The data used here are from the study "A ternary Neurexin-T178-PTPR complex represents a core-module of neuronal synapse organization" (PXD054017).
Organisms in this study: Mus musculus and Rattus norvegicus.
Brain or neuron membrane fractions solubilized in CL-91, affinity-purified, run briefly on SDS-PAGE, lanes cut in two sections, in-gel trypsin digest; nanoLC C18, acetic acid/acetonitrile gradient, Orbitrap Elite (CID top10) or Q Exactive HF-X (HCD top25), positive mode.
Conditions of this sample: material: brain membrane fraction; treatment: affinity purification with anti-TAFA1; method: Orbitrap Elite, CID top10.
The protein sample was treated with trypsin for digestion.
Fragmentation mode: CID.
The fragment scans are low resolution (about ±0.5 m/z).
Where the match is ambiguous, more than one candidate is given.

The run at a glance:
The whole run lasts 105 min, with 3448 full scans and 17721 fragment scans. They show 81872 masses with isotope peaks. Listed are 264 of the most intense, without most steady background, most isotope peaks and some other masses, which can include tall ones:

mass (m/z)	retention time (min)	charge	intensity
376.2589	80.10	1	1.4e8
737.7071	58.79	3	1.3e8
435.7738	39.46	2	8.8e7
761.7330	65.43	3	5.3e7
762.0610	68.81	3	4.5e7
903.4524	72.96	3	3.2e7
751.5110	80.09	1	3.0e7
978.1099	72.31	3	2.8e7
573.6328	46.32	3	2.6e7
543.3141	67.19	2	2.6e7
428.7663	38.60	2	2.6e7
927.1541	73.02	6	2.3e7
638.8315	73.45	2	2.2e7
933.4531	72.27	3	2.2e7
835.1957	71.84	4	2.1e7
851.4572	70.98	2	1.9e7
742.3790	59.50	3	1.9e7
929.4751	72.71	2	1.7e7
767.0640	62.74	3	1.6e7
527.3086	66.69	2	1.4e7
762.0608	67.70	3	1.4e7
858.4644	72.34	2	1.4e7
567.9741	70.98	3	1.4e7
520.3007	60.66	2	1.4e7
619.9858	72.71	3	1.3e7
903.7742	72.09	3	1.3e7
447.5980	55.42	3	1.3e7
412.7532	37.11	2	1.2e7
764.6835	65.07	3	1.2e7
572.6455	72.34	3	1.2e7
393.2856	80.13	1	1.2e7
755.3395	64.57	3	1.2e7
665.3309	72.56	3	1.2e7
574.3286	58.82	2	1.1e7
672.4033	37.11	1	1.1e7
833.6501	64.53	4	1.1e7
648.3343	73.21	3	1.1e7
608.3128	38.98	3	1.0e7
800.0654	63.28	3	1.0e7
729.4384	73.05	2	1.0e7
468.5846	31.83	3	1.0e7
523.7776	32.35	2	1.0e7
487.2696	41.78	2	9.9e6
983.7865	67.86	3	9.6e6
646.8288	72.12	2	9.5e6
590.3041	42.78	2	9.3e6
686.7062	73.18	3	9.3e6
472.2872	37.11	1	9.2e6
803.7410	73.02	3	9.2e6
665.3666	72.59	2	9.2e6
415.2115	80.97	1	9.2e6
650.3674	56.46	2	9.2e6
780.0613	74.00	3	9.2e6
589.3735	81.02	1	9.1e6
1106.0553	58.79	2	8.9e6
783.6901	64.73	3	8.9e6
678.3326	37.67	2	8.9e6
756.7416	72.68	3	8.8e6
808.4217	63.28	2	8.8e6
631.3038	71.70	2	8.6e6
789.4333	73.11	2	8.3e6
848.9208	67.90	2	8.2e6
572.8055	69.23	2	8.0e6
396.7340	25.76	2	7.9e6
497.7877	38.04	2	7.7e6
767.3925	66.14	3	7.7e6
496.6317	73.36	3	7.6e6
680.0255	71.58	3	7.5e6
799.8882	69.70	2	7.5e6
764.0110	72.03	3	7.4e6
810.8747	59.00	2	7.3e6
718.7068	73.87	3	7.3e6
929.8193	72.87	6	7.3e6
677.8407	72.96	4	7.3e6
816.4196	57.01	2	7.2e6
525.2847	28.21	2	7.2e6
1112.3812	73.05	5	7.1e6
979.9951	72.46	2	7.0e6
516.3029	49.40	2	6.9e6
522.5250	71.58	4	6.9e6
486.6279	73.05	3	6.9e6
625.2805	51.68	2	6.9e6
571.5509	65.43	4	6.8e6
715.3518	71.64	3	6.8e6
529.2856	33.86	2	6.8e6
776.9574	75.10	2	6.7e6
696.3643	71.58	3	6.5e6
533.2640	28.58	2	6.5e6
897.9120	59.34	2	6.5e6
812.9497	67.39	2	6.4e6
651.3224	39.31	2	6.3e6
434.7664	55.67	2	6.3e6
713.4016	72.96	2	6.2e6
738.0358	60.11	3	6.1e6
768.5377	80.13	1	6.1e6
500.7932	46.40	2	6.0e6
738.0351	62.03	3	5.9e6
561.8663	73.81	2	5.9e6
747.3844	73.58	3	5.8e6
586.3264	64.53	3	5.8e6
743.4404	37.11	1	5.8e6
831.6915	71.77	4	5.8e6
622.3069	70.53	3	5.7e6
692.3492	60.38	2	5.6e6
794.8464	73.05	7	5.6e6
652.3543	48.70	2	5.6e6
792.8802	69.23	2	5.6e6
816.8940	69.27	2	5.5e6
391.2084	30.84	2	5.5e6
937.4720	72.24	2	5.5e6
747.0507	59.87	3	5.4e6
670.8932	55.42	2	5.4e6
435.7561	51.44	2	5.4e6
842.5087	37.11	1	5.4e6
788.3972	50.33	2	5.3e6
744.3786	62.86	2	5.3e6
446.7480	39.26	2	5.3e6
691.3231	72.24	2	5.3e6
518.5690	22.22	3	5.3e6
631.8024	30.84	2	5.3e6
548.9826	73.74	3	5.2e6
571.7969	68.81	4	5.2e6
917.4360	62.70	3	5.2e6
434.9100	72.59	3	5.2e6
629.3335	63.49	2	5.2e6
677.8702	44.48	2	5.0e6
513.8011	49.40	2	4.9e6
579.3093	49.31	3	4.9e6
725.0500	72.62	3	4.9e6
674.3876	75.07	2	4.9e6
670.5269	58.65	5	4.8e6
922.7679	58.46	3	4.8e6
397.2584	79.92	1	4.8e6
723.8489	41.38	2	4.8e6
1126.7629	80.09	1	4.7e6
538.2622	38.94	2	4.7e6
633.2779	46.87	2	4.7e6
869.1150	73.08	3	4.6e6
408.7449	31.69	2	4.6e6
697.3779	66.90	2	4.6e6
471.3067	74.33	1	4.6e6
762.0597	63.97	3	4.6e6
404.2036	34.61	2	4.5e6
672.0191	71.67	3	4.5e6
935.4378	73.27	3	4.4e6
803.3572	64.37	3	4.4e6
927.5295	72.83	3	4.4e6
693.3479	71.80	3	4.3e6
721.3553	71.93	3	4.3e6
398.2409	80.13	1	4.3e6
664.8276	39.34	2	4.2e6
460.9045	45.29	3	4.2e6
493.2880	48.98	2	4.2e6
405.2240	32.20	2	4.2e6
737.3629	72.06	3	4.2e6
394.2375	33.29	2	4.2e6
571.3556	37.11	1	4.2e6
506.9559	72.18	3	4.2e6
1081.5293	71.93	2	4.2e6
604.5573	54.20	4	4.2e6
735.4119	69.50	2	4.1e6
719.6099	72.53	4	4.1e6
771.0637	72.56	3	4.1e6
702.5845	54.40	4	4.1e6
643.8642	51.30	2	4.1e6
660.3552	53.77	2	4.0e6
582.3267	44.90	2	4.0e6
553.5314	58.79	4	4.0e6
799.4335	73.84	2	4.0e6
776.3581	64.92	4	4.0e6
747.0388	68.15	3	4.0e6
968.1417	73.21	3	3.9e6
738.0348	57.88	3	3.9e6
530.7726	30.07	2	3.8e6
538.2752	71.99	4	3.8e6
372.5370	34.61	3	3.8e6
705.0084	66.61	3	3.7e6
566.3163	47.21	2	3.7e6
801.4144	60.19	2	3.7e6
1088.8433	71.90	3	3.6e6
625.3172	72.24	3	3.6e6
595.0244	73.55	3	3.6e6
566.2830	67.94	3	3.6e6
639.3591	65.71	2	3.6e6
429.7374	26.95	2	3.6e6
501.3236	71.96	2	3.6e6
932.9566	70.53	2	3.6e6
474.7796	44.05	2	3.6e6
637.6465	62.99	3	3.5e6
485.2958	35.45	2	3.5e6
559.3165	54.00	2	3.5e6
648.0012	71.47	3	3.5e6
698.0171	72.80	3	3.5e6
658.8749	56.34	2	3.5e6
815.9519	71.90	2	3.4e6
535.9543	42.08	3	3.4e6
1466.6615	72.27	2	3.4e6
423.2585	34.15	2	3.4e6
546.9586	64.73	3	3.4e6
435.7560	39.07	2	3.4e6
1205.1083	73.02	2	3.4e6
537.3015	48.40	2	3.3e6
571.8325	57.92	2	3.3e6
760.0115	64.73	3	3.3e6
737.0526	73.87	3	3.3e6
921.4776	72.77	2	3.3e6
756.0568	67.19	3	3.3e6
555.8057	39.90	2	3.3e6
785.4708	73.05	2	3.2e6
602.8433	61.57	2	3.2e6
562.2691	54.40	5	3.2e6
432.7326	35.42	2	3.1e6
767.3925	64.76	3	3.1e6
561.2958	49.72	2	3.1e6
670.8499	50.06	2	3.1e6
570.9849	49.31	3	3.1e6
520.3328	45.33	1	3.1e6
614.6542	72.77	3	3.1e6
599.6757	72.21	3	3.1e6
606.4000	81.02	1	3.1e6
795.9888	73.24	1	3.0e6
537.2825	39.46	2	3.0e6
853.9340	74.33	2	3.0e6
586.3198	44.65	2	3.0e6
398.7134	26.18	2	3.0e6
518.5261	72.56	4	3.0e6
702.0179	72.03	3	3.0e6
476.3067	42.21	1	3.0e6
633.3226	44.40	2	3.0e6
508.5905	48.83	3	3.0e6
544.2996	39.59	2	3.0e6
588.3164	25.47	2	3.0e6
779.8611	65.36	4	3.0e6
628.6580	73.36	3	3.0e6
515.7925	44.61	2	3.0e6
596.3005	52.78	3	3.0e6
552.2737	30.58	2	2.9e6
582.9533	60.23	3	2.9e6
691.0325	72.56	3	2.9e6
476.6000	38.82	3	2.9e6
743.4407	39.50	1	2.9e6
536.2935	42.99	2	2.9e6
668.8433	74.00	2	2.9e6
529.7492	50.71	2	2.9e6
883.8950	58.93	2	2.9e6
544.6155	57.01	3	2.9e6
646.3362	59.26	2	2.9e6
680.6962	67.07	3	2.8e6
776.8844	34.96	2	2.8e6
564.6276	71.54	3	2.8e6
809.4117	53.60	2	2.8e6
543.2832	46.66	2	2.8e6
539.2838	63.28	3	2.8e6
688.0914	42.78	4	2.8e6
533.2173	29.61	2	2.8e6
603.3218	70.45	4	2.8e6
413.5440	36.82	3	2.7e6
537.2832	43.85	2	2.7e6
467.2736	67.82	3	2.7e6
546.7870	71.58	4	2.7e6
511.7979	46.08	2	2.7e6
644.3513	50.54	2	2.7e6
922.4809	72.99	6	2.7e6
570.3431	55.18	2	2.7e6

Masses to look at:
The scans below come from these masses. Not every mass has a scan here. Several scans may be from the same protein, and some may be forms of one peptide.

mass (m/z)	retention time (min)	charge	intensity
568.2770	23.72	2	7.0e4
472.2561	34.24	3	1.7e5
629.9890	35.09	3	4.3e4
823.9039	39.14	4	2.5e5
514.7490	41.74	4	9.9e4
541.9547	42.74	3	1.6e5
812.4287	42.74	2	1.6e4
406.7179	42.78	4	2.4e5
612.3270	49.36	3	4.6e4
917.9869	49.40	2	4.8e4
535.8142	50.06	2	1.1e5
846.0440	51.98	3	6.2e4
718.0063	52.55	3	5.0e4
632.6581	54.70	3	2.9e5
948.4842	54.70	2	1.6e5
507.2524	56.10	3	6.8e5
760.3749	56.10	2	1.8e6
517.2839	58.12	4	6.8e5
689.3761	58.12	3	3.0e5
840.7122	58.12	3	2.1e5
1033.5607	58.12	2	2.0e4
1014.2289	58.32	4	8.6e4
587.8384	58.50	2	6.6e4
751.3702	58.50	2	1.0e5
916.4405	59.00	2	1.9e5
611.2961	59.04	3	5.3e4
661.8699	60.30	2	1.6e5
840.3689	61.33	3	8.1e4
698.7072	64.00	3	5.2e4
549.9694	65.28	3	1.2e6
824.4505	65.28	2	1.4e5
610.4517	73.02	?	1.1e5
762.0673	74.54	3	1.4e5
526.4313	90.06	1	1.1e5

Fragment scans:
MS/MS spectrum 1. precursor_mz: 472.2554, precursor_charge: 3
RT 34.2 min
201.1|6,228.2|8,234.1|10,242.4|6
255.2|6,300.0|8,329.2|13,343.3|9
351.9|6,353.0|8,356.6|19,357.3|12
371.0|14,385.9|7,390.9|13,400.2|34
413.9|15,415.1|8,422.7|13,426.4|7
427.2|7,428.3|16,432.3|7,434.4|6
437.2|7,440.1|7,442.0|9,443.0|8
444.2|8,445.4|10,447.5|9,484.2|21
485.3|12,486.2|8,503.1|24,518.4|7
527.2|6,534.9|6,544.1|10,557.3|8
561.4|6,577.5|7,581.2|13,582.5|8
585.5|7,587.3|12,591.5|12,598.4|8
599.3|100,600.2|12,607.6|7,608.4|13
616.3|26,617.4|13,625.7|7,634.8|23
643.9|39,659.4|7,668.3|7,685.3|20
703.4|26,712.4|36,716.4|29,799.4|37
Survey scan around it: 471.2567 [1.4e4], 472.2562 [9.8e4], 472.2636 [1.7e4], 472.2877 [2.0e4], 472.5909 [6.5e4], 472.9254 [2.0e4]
Peptide candidates:
  KAESSLSLDIHSK (0.99)
Source protein: Signal-induced proliferation-associated 1-like protein 1 (Sipa1l1, Q8C0T5)
Annotated peaks:
ion	m/z
y2	234.1
y4	484.2
y5	599.3
y6	712.4
y6++	356.6
y7	799.4
y7++	400.2
y10++	544.1
y11++	608.4
y12++	643.9
b3	329.2
b5	503.1
b6	616.3
b7	703.4
b11++	591.5
y5-H2O	581.2
b7-H2O	685.3
b7-H2O++	343.3
b12++ or y12-H2O++	634.8
y5 M+1	600.2
b6 M+1	617.4

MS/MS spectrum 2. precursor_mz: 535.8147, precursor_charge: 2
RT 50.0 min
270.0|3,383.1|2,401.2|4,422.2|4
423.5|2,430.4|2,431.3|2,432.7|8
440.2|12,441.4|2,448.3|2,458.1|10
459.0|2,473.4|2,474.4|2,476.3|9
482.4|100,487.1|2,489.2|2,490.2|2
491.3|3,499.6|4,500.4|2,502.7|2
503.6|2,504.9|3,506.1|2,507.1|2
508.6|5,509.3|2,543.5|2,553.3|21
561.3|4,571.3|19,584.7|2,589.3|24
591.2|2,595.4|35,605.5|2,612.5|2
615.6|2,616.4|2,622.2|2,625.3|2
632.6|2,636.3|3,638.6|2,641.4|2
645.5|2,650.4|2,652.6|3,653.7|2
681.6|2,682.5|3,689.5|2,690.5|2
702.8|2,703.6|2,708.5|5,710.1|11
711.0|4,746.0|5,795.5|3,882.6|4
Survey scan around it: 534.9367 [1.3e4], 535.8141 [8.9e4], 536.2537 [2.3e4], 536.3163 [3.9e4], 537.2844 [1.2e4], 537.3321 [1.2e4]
Peptide candidates:
  STSSLIPPIR (0.99)
Source protein: Isoform 2 of Calcium-activated potassium channel subunit alpha-1 (Kcnma1, Q08460-2) (or a close relative)
Annotated peaks:
ion	m/z
y4	482.4
y5	595.4
y6	708.5
y7	795.5
y8	882.6
b5	476.3
b6	589.3
b5-H2O	458.1
b6-H2O	571.3
a6	561.3
b5-H2O M+1	459.0

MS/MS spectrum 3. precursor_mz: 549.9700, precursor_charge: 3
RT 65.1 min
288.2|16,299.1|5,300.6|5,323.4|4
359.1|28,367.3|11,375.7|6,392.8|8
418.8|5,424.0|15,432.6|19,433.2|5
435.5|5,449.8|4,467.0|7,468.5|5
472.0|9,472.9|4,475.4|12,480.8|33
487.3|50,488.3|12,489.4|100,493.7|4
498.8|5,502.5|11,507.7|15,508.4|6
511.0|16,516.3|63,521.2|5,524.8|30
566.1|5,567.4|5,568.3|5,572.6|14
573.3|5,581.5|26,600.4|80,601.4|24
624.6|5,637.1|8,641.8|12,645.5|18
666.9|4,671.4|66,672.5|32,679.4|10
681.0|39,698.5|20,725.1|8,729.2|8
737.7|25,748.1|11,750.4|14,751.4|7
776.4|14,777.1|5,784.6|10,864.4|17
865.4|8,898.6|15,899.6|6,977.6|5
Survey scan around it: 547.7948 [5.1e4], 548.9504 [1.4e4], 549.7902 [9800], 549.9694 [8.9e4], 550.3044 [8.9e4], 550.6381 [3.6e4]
Peptide candidates:
  AHDQNLANLALQALR (0.99)
Source protein: Gap junction gamma-2 protein (Gjc2, Q8BQU6)
Annotated peaks:
ion	m/z
y2	288.2
y4	487.3
y5	600.4
y6	671.4
y7	784.6
y7++	392.8
y8	898.6
y8++	449.8
b5	566.1
b6	679.4
b7	750.4
b7++	375.7
b8	864.4
b8++	432.6
b9	977.6
b9++	489.4
b10++	524.8
b11++	581.5
b12++	645.5
b13++	681.0
b14++	737.7
y4 M+1	488.3
y5 M+1	601.4
y6 M+1	672.5
b7 M+1	751.4
b8 M+1	865.4
y8 M+1	899.6

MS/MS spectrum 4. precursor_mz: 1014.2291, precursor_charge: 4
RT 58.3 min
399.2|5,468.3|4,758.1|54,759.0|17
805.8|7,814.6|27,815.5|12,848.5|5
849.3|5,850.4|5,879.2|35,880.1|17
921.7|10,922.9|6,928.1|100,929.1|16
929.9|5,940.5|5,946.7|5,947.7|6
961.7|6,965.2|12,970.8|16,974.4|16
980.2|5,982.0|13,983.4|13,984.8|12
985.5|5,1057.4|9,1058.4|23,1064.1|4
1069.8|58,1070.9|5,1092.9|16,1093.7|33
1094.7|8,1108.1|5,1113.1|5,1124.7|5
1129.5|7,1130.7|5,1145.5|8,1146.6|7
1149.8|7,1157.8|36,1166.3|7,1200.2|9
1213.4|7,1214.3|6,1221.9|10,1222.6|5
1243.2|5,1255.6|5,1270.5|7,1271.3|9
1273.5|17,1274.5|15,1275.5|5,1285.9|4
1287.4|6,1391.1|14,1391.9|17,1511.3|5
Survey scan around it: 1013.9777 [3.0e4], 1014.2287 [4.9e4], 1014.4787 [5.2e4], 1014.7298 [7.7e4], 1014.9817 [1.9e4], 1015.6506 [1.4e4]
Peptide candidates:
  EAQETC(+57.02)EPEAQPLEQGAAEEVELPGTEERPVLSSQSK via the M+1 peak (0.65)
  EAQETC(+57.02)EPEAQPLEQGAAEEVELPGTEERPVLSSQ(+0.98)SK (0.10)
  EAQETC(+57.02)EPEAQPLEQ(+0.98)GAAEEVELPGTEERPVLSSQSK (0.05)
Source protein: Rho GTPase-activating protein 32 (Arhgap32, Q811P8), if the peptide is right
Annotated peaks (best match):
ion	m/z
y14++	758.1
y16++	879.2
y20++	1092.9
y24++	1285.9
y26++	1391.1
b7	848.5
b10	1145.5
b11	1273.5
b18++	970.8
b11-H2O	1255.6
y15++ or y23+++	814.6
b9-NH3 or y19++	1057.4
b10 M+1	1146.6
b11 M+1	1274.5

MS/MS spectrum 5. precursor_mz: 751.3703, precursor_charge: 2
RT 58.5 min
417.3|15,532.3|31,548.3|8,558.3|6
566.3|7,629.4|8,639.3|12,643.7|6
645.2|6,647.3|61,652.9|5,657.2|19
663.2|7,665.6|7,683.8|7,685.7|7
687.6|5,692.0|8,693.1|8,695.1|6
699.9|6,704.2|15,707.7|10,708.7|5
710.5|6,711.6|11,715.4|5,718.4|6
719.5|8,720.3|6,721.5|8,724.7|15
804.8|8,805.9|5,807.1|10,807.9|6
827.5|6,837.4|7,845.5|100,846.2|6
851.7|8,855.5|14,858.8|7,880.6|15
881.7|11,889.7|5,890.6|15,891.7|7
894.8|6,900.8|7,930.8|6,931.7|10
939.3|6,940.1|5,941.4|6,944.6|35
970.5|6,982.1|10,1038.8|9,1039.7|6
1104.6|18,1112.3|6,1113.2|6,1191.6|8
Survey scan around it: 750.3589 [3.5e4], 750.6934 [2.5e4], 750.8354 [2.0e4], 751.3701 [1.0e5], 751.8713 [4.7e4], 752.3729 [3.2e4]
Peptide candidates:
  S(-18.01)QLSC(+57.02)VVVDDIER (0.65)
  SQLS(-18.01)C(+57.02)VVVDDIER (0.20)
Source protein: Vesicle-fusing ATPase (Nsf, P46460)
Annotated peaks (best match):
ion	m/z
y3	417.3
y4	532.3
y5	647.3
y7	845.5
y8	944.6
y9	1104.6
y10	1191.6
y11++	652.9
b5	558.3
b6	657.2
b8	855.5
b9	970.5
b6-H2O	639.3
b8-H2O	837.4

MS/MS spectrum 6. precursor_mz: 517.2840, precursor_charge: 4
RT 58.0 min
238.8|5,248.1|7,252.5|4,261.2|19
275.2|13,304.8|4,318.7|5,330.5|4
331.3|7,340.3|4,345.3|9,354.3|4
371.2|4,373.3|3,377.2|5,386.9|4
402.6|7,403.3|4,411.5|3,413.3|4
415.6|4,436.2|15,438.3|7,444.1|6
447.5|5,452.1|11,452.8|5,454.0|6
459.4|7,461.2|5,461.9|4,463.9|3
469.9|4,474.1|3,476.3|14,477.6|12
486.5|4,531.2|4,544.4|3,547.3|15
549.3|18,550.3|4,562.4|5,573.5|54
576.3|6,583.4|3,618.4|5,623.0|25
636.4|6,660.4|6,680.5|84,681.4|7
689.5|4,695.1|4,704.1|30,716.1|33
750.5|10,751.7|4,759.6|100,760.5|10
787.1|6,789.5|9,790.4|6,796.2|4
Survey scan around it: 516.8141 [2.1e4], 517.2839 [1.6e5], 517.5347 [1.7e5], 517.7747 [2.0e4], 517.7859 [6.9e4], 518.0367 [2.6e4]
Peptide candidates:
  GHQLLSADVDIKELAVETK (0.99)
Source protein: Vesicle-fusing ATPase (Nsf, P46460)
Annotated peaks:
ion	m/z
y2	248.1
y3	377.2
y4	476.3
y5	547.3
y6	660.4
y7	789.5
y10++	573.5
y11++	623.0
y12++	680.5
y13++	716.1
y13+++	477.6
y14++	759.6
b4	436.2
b5	549.3
b5++	275.2
b6	636.4
b13++	704.1
y14-H2O++	750.5
b5 M+1	550.3

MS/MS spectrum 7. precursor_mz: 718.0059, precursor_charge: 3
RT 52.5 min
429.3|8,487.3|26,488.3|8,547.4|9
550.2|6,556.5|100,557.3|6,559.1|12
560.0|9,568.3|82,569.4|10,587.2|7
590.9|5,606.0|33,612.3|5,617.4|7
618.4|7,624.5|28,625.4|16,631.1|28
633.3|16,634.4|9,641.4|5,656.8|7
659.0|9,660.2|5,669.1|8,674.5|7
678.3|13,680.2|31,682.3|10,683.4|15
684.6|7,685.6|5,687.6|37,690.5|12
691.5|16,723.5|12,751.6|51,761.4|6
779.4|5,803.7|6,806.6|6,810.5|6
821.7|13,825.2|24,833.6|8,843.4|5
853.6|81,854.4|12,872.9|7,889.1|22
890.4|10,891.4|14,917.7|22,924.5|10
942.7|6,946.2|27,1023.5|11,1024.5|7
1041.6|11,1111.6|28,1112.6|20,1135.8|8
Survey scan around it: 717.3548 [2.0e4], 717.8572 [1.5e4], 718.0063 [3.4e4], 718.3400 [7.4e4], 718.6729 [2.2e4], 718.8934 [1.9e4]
Peptide candidates:
  GGFGGAGM(+15.99)GAYVPSGFVHPQSR (0.99)
Source protein: Rho GTPase-activating protein 32 (Arhgap32, Q811P8)
Annotated peaks:
ion	m/z
y4	487.3
y5	624.5
y6	723.5
y10	1111.6
y10++	556.5
y11++	606.0
y12++	687.6
y14++	751.6
y15++	825.2
y16++	853.6
y17++	889.1
y18++	917.7
y20+++	680.2
b10	779.4
b12	1041.6
b18++	833.6
b6-H2O	429.3
b10-H2O	761.4
b11-H2O	924.5
b12-H2O	1023.5
y19++ or b20++	946.2
y4 M+1	488.3
b12-H2O M+1	1024.5
y10 M+1	1112.6

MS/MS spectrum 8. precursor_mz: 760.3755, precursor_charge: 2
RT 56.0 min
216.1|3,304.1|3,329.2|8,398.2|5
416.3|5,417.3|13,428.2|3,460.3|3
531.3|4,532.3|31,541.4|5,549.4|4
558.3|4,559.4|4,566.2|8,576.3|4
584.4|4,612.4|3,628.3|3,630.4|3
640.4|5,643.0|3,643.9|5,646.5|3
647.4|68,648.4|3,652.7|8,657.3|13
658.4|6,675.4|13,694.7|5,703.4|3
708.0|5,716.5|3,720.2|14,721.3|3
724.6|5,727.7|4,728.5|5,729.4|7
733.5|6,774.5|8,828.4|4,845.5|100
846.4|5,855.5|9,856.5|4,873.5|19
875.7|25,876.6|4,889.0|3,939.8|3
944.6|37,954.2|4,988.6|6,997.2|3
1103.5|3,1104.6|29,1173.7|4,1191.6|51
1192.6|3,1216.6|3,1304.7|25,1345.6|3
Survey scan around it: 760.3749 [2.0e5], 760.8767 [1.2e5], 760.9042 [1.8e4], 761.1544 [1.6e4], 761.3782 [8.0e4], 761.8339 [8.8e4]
Peptide candidates:
  SQLSC(+57.02)VVVDDIER (0.99)
Source protein: Vesicle-fusing ATPase (Nsf, P46460)
Annotated peaks:
ion	m/z
y2	304.1
y3	417.3
y4	532.3
y5	647.4
y7	845.5
y8	944.6
y9	1104.6
y10	1191.6
y11	1304.7
y11++	652.7
b2	216.1
b3	329.2
b4	416.3
b5	576.3
b6	675.4
b7	774.5
b8	873.5
b9	988.6
b10	1103.5
b11	1216.6
b12	1345.6
y5-NH3	630.4
y6-H2O	728.5
y6-NH3	729.4
y7-NH3	828.4
y10-H2O	1173.7
b4-H2O	398.2
b5-H2O	558.3
b6-H2O	657.3
b8-H2O	855.5
y5 M+1	648.4
y7 M+1	846.4
y10 M+1	1192.6

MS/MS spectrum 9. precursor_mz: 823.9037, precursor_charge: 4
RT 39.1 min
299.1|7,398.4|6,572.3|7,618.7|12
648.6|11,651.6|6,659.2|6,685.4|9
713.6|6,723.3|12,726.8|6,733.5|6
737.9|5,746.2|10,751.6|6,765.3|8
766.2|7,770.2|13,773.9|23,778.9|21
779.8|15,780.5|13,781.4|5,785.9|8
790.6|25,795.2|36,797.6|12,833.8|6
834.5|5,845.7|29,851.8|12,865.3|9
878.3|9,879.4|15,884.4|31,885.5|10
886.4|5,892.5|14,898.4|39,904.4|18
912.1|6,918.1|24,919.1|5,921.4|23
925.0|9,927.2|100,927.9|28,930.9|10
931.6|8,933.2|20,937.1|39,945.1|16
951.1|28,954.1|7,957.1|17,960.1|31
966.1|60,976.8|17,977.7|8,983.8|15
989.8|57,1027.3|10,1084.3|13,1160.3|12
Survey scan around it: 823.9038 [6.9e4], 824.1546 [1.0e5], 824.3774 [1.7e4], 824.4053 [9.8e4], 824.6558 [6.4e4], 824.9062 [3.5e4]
Peptide candidates:
  VGGLAS(+79.97)GTGSATSGGTVGEQSRPGAQEQLATKPR (0.55)
  VGGLASGTGS(+79.97)ATSGGTVGEQSRPGAQEQLATKPR (0.15)
  VGGLASGT(+79.97)GSATSGGTVGEQSRPGAQEQLATKPR (0.10)
  VGGLASGTGSATS(+79.97)GGTVGEQSRPGAQEQLATKPR (0.05)
Source protein: Gap junction gamma-2 protein (Gjc2, Q8BQU6)
Annotated peaks (best match):
ion	m/z
y5	572.3
y6	685.4
y12++	648.6
y14++	770.2
y16++	898.4
y17++	927.2
y17+++	618.7
y18++	976.8
y18+++	651.6
y21++	1084.3
y23+++	785.9
y29+++	966.1
y30+++	989.8
b5	398.4
b8	723.3
b20++	878.3
b21++	921.4
y17-H2O++	918.1
a4	299.1
y19++ or y31+++	1027.3

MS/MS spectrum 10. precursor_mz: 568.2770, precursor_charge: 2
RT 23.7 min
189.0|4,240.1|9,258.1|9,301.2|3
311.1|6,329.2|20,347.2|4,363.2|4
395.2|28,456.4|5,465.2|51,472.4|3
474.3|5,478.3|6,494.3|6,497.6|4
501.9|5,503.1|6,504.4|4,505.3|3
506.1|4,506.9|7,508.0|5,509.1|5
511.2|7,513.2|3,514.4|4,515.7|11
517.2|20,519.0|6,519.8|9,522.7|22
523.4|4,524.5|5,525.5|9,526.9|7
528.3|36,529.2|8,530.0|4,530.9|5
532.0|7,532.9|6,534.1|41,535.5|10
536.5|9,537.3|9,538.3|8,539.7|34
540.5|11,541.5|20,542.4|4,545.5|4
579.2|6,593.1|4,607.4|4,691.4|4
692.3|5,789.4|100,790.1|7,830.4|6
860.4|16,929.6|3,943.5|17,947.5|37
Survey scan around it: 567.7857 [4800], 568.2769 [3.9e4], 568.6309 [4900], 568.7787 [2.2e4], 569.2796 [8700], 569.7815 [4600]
Peptide candidates:
  STSAPLTDSEK (0.99)
Source protein: Rho GTPase-activating protein 32 (Arhgap32, Q811P8)
Annotated peaks:
ion	m/z
y3	363.2
y4	478.3
y5	579.2
y6	692.3
y7	789.4
y7++	395.2
y9	947.5
b2	189.0
b4	347.2
y9-H2O	929.6
y9-H2O++	465.2
y10-H2O++	515.7
b4-H2O	329.2
b3-H2O or y2-H2O	258.1
y8 or b9	860.4

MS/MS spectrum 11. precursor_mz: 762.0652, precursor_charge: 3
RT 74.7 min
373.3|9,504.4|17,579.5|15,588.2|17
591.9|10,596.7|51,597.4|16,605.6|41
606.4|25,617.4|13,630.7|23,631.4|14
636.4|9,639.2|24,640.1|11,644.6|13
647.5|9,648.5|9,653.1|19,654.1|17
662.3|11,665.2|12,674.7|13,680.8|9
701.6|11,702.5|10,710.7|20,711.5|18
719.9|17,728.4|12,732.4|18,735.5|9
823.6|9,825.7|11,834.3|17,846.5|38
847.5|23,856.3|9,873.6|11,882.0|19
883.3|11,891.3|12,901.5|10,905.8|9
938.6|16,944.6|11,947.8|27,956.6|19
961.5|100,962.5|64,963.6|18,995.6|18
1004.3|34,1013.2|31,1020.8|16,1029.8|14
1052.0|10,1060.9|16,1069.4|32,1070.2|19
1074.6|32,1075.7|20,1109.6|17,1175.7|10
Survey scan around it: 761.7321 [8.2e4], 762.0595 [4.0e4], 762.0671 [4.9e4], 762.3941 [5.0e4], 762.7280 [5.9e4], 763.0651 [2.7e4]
Peptide candidates: no peptide assigned

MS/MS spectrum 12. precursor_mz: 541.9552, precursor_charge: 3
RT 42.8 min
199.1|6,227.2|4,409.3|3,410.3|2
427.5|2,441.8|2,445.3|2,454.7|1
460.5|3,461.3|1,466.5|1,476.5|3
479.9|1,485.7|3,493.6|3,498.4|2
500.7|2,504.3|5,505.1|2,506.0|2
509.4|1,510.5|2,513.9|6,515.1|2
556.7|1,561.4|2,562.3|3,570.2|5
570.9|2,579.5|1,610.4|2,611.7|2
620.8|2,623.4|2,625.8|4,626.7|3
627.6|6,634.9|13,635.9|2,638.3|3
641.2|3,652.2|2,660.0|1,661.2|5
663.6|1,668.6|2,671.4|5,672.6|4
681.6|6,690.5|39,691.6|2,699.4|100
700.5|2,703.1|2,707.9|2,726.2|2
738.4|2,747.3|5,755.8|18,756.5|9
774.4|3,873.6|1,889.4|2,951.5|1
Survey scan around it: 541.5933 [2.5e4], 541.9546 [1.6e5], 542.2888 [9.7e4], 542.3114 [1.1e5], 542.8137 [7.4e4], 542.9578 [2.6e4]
Peptide candidates:
  LLEEIHNHSTFVGK (0.99)
Source protein: Gap junction gamma-2 protein (Gjc2, Q8BQU6) (or a close relative)
Annotated peaks:
ion	m/z
y6	638.3
y8++	445.3
y9++	513.9
y11++	634.9
y12++	699.4
y13++	755.8
b2	227.2
y12-H2O++	690.5
a2	199.1

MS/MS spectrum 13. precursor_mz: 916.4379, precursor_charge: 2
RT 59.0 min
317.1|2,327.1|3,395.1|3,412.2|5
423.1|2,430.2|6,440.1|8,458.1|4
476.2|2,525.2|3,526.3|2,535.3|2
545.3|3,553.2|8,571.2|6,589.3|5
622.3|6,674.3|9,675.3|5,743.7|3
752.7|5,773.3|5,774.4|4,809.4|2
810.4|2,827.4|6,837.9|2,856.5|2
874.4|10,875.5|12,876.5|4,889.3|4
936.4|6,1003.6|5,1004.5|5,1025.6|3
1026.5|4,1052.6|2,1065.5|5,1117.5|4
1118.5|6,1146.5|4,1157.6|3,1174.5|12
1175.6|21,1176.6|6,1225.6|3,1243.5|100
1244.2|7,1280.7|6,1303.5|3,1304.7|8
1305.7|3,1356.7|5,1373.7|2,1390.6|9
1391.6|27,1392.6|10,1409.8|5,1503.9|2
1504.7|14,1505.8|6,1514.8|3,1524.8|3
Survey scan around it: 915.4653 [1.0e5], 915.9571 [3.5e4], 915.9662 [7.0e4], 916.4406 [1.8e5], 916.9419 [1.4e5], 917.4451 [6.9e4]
Relative to scan 2, this peptide measures about 761.25 Da heavier. Recurring here: scan 2's b5 and b6. Shifted by that mass: that scan's y4 to 1243.5 (y10 here), y5 to 1356.7 (y11 here).
Peptide candidates:
  STSSLIPPIREVEDEC(+57.02) (0.99)
Source protein: Isoform 2 of Calcium-activated potassium channel subunit alpha-1 (Kcnma1, Q08460-2) (or a close relative)
Annotated peaks:
ion	m/z
y3	423.1
y7	936.4
y8++	525.2
y9	1146.5
y10	1243.5
y10++	622.3
y11	1356.7
b5	476.2
b6	589.3
b10	1052.6
b12	1280.7
b13	1409.8
b14	1524.8
y10-H2O	1225.6
b5-H2O	458.1
b6-H2O	571.2
b13-H2O	1391.6
b13-H2O M+1	1392.6

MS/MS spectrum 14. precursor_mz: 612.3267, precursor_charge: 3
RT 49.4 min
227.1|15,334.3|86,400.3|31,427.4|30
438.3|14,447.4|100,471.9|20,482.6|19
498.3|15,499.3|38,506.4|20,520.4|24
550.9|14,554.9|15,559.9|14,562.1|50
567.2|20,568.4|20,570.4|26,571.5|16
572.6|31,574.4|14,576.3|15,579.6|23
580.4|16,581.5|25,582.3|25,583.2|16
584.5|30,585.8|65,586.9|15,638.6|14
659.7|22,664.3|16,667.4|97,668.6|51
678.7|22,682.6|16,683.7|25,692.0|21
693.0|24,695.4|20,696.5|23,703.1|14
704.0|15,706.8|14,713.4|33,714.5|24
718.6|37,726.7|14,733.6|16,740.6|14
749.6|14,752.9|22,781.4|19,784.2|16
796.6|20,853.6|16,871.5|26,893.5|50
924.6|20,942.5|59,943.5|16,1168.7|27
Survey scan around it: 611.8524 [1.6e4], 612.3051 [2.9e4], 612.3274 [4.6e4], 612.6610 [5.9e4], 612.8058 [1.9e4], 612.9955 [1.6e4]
Peptide candidates:
  TEGALQISAAPEPAVAPGR (0.99)
Source protein: SH3 and multiple ankyrin repeat domains protein 2 (Shank2, Q80Z38)
Annotated peaks:
ion	m/z
y4	400.3
y5	499.3
y6	570.4
y7	667.4
y7++	334.3
y8	796.6
y9	893.5
y9++	447.4
y12++	562.1
y14++	682.6
b7	713.4
b9	871.5
b10	942.5
b10++	471.9
b11++	520.4
b12	1168.7
b15++	718.6
b7-H2O	695.4
b9-H2O++	427.4
y7 M+1	668.6
b10 M+1	943.5

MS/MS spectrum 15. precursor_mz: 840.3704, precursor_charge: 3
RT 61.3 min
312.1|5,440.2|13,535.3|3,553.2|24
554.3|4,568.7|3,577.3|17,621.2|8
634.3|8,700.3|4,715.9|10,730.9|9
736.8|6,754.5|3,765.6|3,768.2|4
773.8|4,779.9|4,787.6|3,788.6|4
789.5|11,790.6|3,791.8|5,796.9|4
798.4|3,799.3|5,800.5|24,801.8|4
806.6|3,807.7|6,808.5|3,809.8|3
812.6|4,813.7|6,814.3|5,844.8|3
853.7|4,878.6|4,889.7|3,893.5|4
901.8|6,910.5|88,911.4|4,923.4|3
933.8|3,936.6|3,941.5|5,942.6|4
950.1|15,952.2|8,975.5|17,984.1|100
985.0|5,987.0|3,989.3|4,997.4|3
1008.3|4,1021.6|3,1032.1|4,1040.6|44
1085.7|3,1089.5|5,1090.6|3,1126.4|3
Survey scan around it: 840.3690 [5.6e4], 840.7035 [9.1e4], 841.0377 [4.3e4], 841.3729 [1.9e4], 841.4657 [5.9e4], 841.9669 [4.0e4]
Peptide candidates:
  (-17.03)-QAEQLFNQM(+15.99)YNPAHNIEDDSR (0.99)
Source protein: ELKS/RAB6-interacting/CAST family member 2 (Erc2, Q3UHT7)
Annotated peaks:
ion	m/z
y5	621.2
y10++	577.3
y11++	634.3
y12++	715.9
y13++	789.5
y15++	910.5
y16++	984.1
y17++	1040.6
b3	312.1
b4	440.2
b5	553.2
b6	700.3
b7	814.3
b9	1089.5
b15++	893.5
b16++	950.1
b5 M+1	554.3
b9 M+1	1090.6

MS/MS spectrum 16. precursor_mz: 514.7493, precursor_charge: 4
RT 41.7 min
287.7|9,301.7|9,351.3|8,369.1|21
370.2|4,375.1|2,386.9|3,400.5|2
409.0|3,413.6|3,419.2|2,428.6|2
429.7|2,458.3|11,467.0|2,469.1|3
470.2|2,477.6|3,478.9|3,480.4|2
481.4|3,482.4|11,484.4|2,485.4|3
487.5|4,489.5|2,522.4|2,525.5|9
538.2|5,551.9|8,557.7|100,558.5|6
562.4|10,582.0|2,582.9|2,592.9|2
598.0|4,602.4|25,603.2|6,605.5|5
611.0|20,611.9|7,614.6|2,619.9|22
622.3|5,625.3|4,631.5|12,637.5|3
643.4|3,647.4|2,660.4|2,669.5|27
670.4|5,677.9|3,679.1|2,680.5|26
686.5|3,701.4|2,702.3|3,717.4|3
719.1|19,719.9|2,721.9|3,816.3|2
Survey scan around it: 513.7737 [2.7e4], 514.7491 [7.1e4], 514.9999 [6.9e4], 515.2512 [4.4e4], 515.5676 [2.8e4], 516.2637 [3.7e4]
Peptide candidates:
  QPC(+57.02)PHVVDC(+57.02)FVSRPTEK (0.99)
Source protein: Gap junction gamma-2 protein (Gjc2, Q8BQU6)
Annotated peaks:
ion	m/z
y6	717.4
y8++	482.4
y9++	562.4
y10++	619.9
y11++	669.5
y12++	719.1
y13+++	525.5
y14+++	557.7
b3-NH3	369.1
b5-H2O	602.4
b8-H2O++	458.3
y10-H2O++ or y15+++	611.0
b3-NH3 M+1	370.2
b5-H2O M+1	603.2

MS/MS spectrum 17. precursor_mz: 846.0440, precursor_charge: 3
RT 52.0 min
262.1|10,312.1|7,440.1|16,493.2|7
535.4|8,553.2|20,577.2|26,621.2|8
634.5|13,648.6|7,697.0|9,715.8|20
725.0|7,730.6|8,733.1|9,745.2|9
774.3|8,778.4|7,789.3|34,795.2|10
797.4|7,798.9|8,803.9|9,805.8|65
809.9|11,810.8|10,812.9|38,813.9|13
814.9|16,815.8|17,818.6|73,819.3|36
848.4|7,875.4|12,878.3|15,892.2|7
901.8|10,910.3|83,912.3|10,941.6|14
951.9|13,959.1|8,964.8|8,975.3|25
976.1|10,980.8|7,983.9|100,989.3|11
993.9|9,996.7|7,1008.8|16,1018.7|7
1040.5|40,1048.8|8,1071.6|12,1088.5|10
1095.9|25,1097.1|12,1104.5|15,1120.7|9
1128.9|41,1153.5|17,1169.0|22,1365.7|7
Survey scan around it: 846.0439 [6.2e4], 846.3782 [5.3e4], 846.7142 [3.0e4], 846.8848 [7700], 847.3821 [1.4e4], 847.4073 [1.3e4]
Relative to scan 15, the neutral mass is about 17.02 Da heavier. Shared peaks include scan 15's y5, y10++, y11++, y12++, y13++, y15++, y16++ and y17++.
Peptide candidates:
  QAEQLFNQM(+15.99)YNPAHNIEDDSR (0.99)
Source protein: ELKS/RAB6-interacting/CAST family member 2 (Erc2, Q3UHT7)
Annotated peaks:
ion	m/z
y2	262.1
y5	621.2
y7	848.4
y8++	493.2
y10	1153.5
y10++	577.2
y11++	634.5
y12++	715.8
y13++	789.3
y15++	910.3
y16++	983.9
y17++	1040.5
y18++	1104.5
y19++	1169.0
b3-NH3	312.1
b4-NH3	440.1
b5-NH3	553.2
b8-H2O	941.6
b9-H2O	1088.5
b11-H2O	1365.7
b18-H2O++	1071.6
b19-H2O++	1128.9

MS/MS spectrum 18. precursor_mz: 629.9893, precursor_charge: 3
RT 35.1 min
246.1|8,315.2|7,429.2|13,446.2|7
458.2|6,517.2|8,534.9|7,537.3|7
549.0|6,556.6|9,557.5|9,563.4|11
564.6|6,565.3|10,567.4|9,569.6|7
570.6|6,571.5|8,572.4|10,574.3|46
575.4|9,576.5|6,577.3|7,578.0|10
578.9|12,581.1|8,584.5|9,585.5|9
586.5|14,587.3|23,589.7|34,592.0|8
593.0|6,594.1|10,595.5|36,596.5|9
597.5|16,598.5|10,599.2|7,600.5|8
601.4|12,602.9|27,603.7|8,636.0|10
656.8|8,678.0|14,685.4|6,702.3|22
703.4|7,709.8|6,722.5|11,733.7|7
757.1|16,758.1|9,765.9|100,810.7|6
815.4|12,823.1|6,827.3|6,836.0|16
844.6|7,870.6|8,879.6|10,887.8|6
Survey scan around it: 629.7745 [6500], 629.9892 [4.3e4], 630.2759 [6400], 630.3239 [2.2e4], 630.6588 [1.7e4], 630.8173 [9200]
Peptide candidates:
  LSRSNEKEQ(+0.98)LQGLNDR (0.50)
  LSRSN(+0.98)EKEQLQGLNDR (0.25)
  LSRSNEKEQLQ(+0.98)GLNDR (0.10)
Source protein: Neurofilament medium polypeptide (Nefm, P08553)
Annotated peaks (best match):
ion	m/z
y4	517.2
y5	574.3
y6	702.3
y10++	601.4
y13++	765.9
y14++	844.6
b10++	594.1
y7 or b7	815.4
y5 M+1	575.4
y6 M+1	703.4

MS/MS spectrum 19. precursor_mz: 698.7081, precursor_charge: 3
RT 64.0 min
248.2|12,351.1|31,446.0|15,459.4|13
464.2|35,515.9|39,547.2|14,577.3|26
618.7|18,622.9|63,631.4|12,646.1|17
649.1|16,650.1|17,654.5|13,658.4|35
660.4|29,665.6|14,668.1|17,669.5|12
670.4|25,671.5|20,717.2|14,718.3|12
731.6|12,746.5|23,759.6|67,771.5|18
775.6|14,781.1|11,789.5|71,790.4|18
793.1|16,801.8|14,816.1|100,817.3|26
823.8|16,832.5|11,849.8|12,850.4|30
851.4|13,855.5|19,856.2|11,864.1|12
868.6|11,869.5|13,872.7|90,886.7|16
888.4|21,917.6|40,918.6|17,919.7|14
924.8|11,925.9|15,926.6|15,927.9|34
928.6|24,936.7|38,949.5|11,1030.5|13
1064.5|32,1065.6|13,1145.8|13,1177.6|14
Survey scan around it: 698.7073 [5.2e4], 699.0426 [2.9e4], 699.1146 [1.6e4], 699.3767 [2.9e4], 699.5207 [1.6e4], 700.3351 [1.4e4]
Relative to scan 6, the neutral mass is about 28.00 Da heavier. Shared peaks include that scan's y2, y5, y6, y7, y11++ and y14++. Moved by the same mass: scan 6's b4 to 464.2, b5 to 577.3.
Peptide candidates:
  (+27.99)-GHQLLSADVDIKELAVETK (0.85)
Source protein: Vesicle-fusing ATPase (Nsf, P46460)
Annotated peaks:
ion	m/z
y2	248.2
y5	547.2
y6	660.4
y7	789.5
y8	917.6
y8++	459.4
y9	1030.5
y9++	515.9
y10	1145.8
y11++	622.9
y14++	759.6
y15++	816.1
y16++	872.7
y17++	936.7
b3	351.1
b4	464.2
b5	577.3
b8	850.4
b9	949.5
b10	1064.5
b11	1177.6
y7 M+1	790.4
b8 M+1	851.4
y8 M+1	918.6
b10 M+1	1065.6

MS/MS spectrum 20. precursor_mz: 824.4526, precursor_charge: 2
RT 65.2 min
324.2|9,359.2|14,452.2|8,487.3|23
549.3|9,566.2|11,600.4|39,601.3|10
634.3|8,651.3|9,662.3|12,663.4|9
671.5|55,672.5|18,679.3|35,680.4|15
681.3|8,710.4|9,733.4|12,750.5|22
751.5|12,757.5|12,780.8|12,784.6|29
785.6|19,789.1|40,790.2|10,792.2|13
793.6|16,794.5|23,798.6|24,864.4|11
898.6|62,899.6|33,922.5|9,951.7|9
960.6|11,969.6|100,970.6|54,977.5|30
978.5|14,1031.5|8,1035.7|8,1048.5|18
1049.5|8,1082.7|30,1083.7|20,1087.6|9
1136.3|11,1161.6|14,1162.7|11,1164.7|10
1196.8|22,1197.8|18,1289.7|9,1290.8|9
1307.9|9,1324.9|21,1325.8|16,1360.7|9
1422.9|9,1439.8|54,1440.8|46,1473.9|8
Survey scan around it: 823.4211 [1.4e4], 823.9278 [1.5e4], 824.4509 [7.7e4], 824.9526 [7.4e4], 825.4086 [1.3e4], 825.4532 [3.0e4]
Same neutral mass as scan 3, in a different charge state and at about the same time. The peaks in common include scan 3's b7, b8, b9, y4, y5, y6, y7 and y8.
Peptide candidates:
  AHDQNLANLALQALR (0.99)
Source protein: Gap junction gamma-2 protein (Gjc2, Q8BQU6)
Annotated peaks:
ion	m/z
y3	359.2
y4	487.3
y5	600.4
y6	671.5
y7	784.6
y8	898.6
y9	969.6
y10	1082.7
y11	1196.8
y12	1324.9
y13	1439.8
y14++	789.1
b3	324.2
b4	452.2
b5	566.2
b6	679.3
b7	750.5
b8	864.4
b9	977.5
b10	1048.5
b11	1161.6
b12	1289.7
b13	1360.7
b14	1473.9
b5-NH3	549.3
b6-NH3	662.3
b7-NH3	733.4
b10-NH3	1031.5
a6	651.3
y5 M+1	601.3
y6 M+1	672.5
b6 M+1	680.4
b7 M+1	751.5
y7 M+1	785.6
y8 M+1	899.6
y9 M+1	970.6
b9 M+1	978.5
b10 M+1	1049.5
y10 M+1	1083.7
b11 M+1	1162.7
y11 M+1	1197.8
b12 M+1	1290.8
y12 M+1	1325.8
y13 M+1	1440.8

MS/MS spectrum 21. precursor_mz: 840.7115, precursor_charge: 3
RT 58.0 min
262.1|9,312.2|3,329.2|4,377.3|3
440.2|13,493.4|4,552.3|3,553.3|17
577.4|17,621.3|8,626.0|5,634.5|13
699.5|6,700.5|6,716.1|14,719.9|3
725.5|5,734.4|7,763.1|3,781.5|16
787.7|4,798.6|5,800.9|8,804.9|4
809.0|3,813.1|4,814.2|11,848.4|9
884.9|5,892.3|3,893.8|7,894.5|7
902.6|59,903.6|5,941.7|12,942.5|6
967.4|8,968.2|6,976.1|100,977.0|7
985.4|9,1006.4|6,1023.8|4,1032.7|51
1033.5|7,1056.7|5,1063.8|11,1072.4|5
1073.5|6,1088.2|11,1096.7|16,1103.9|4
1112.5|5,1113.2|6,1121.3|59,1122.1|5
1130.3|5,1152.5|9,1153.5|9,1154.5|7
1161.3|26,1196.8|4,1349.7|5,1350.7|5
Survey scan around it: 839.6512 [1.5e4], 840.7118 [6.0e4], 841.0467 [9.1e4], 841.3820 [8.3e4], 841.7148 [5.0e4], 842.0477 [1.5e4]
Compared with scan 17, this peptide measures about 16.00 Da lighter. The peaks in common include scan 17's y2, y5, y7, y8++, y10++, y11++ and y12++. Shifted by that mass, divided by the ion's charge: that scan's y13++ to 781.5, y15++ to 902.6, y16++ to 976.1, y17++ to 1032.7, y18++ to 1096.7.
Peptide candidates:
  QAEQLFNQMYNPAHNIEDDSR (0.99)
Source protein: ELKS/RAB6-interacting/CAST family member 2 (Erc2, Q3UHT7)
Annotated peaks:
ion	m/z
y2	262.1
y3	377.3
y5	621.3
y6	734.4
y7	848.4
y8	985.4
y8++	493.4
y10++	577.4
y11++	634.5
y12++	716.1
y13++	781.5
y15++	902.6
y16++	976.1
y17++	1032.7
y18++	1096.7
y19++	1161.3
b3	329.2
b3-NH3	312.2
b4-NH3	440.2
b5-H2O	552.3
b5-NH3	553.3
b6-H2O	699.5
b9-NH3	1073.5
b11-H2O	1349.7
b15-H2O++	884.9
b16-H2O++	941.7
b18-H2O++	1063.8
b19-H2O++	1121.3
y19-NH3++ or y19-H2O++	1152.5

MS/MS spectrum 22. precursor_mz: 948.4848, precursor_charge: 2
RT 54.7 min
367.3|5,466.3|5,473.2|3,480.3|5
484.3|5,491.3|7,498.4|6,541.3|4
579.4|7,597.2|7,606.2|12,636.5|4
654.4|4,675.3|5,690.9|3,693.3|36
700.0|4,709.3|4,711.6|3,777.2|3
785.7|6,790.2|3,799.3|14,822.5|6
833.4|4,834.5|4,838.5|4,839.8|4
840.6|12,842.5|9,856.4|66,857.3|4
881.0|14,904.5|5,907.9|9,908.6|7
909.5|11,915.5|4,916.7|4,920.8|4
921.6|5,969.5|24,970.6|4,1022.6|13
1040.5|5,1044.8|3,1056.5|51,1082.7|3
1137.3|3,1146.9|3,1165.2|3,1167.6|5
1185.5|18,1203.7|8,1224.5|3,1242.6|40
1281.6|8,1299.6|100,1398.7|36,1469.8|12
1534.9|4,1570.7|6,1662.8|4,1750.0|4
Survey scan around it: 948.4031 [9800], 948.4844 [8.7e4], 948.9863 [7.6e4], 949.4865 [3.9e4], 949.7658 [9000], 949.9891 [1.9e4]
Peptide candidates:
  IVLTAVGGESIYSDEQSK (0.99)
Source protein: Gap junction gamma-2 protein (Gjc2, Q8BQU6)
Annotated peaks:
ion	m/z
y4	491.3
y5	606.2
y6	693.3
y7	856.4
y8	969.5
y9	1056.5
y10	1185.5
y11	1242.6
y12	1299.6
y13	1398.7
y13++	700.0
y14	1469.8
y15	1570.7
y16++	842.5
b5	498.4
b7	654.4
b8	711.6
b9	840.6
b11	1040.5
b12	1203.7
b15	1534.9
b16	1662.8
y4-H2O	473.2
y6-H2O	675.3
y10-H2O	1167.6
y11-H2O	1224.5
y12-H2O	1281.6
b5-H2O	480.3
b6-H2O	579.4
b7-H2O	636.5
b9-H2O	822.5
b10-H2O	909.5
b11-H2O	1022.6
y7 M+1	857.3
y8 M+1	970.6

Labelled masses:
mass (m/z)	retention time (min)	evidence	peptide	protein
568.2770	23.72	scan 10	STSAPLTDSEK	Arhgap32
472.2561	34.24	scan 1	KAESSLSLDIHSK	Sipa1l1
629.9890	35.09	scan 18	LSRSNEKEQ(+0.98)LQGLNDR (site uncertain)	Nefm
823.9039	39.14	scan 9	VGGLAS(+79.97)GTGSATSGGTVGEQSRPGAQEQLATKPR (site uncertain)	Gjc2
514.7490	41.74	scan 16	QPC(+57.02)PHVVDC(+57.02)FVSRPTEK	Gjc2
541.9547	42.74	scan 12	LLEEIHNHSTFVGK	Gjc2 (or a close relative)
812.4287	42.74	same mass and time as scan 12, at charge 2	LLEEIHNHSTFVGK	Gjc2 (or a close relative)
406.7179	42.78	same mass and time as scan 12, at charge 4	LLEEIHNHSTFVGK	Gjc2 (or a close relative)
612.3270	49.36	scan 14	TEGALQISAAPEPAVAPGR	Shank2
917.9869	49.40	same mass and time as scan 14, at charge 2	TEGALQISAAPEPAVAPGR	Shank2
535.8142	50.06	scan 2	STSSLIPPIR	Kcnma1 (or a close relative)
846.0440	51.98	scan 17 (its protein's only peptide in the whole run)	QAEQLFNQM(+15.99)YNPAHNIEDDSR	Erc2 (rests on one peptide)
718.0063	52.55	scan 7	GGFGGAGM(+15.99)GAYVPSGFVHPQSR	Arhgap32
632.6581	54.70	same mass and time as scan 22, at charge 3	IVLTAVGGESIYSDEQSK	Gjc2
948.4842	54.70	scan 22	IVLTAVGGESIYSDEQSK	Gjc2
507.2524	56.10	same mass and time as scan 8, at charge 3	SQLSC(+57.02)VVVDDIER	Nsf
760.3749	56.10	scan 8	SQLSC(+57.02)VVVDDIER	Nsf
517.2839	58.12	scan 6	GHQLLSADVDIKELAVETK	Nsf
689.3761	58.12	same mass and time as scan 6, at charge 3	GHQLLSADVDIKELAVETK	Nsf
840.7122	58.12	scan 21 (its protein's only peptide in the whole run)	QAEQLFNQMYNPAHNIEDDSR	Erc2 (rests on one peptide)
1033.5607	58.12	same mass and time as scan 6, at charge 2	GHQLLSADVDIKELAVETK	Nsf
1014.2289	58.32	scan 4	EAQETC(+57.02)EPEAQPLEQGAAEEVELPGTEERPVLSSQSK via the M+1 peak (uncertain)	Arhgap32, if the peptide is right
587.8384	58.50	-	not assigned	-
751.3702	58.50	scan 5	S(-18.01)QLSC(+57.02)VVVDDIER (site uncertain)	Nsf
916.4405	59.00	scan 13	STSSLIPPIREVEDEC(+57.02)	Kcnma1 (or a close relative)
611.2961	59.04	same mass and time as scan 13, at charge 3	STSSLIPPIREVEDEC(+57.02)	Kcnma1 (or a close relative)
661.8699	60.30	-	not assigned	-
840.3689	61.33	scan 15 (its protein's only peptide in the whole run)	(-17.03)-QAEQLFNQM(+15.99)YNPAHNIEDDSR	Erc2 (rests on one peptide)
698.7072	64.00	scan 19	(+27.99)-GHQLLSADVDIKELAVETK	Nsf
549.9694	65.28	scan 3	AHDQNLANLALQALR	Gjc2
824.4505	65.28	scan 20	AHDQNLANLALQALR	Gjc2
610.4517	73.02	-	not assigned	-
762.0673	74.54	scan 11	not assigned	-
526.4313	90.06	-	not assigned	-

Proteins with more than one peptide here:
- Scans 2 and 13: 2 peptides of Isoform 2 of Calcium-activated potassium channel subunit alpha-1 (Kcnma1, Q08460-2). These scans cover residues 1181-1196 of its 1196 residues. Each could also come from a close relative.
- Scans 3, 9, 12, 16, 20 and 22: 5 peptides of Gap junction gamma-2 protein (Gjc2, Q8BQU6). These scans cover residues 12-25, 36-53, 247-263, 344-358 and 388-421 of its 440 residues. 1 of the peptides could also come from a close relative.
- Scans 5, 6, 8 and 19: 2 peptides of Vesicle-fusing ATPase (Nsf, P46460). These scans cover residues 416-434 and 595-607 of its 744 residues.
- Scans 7 and 10: 2 peptides of Rho GTPase-activating protein 32 (Arhgap32, Q811P8). These scans cover residues 1168-1178 and 2040-2061 of its 2089 residues. Scan 4 may belong here too.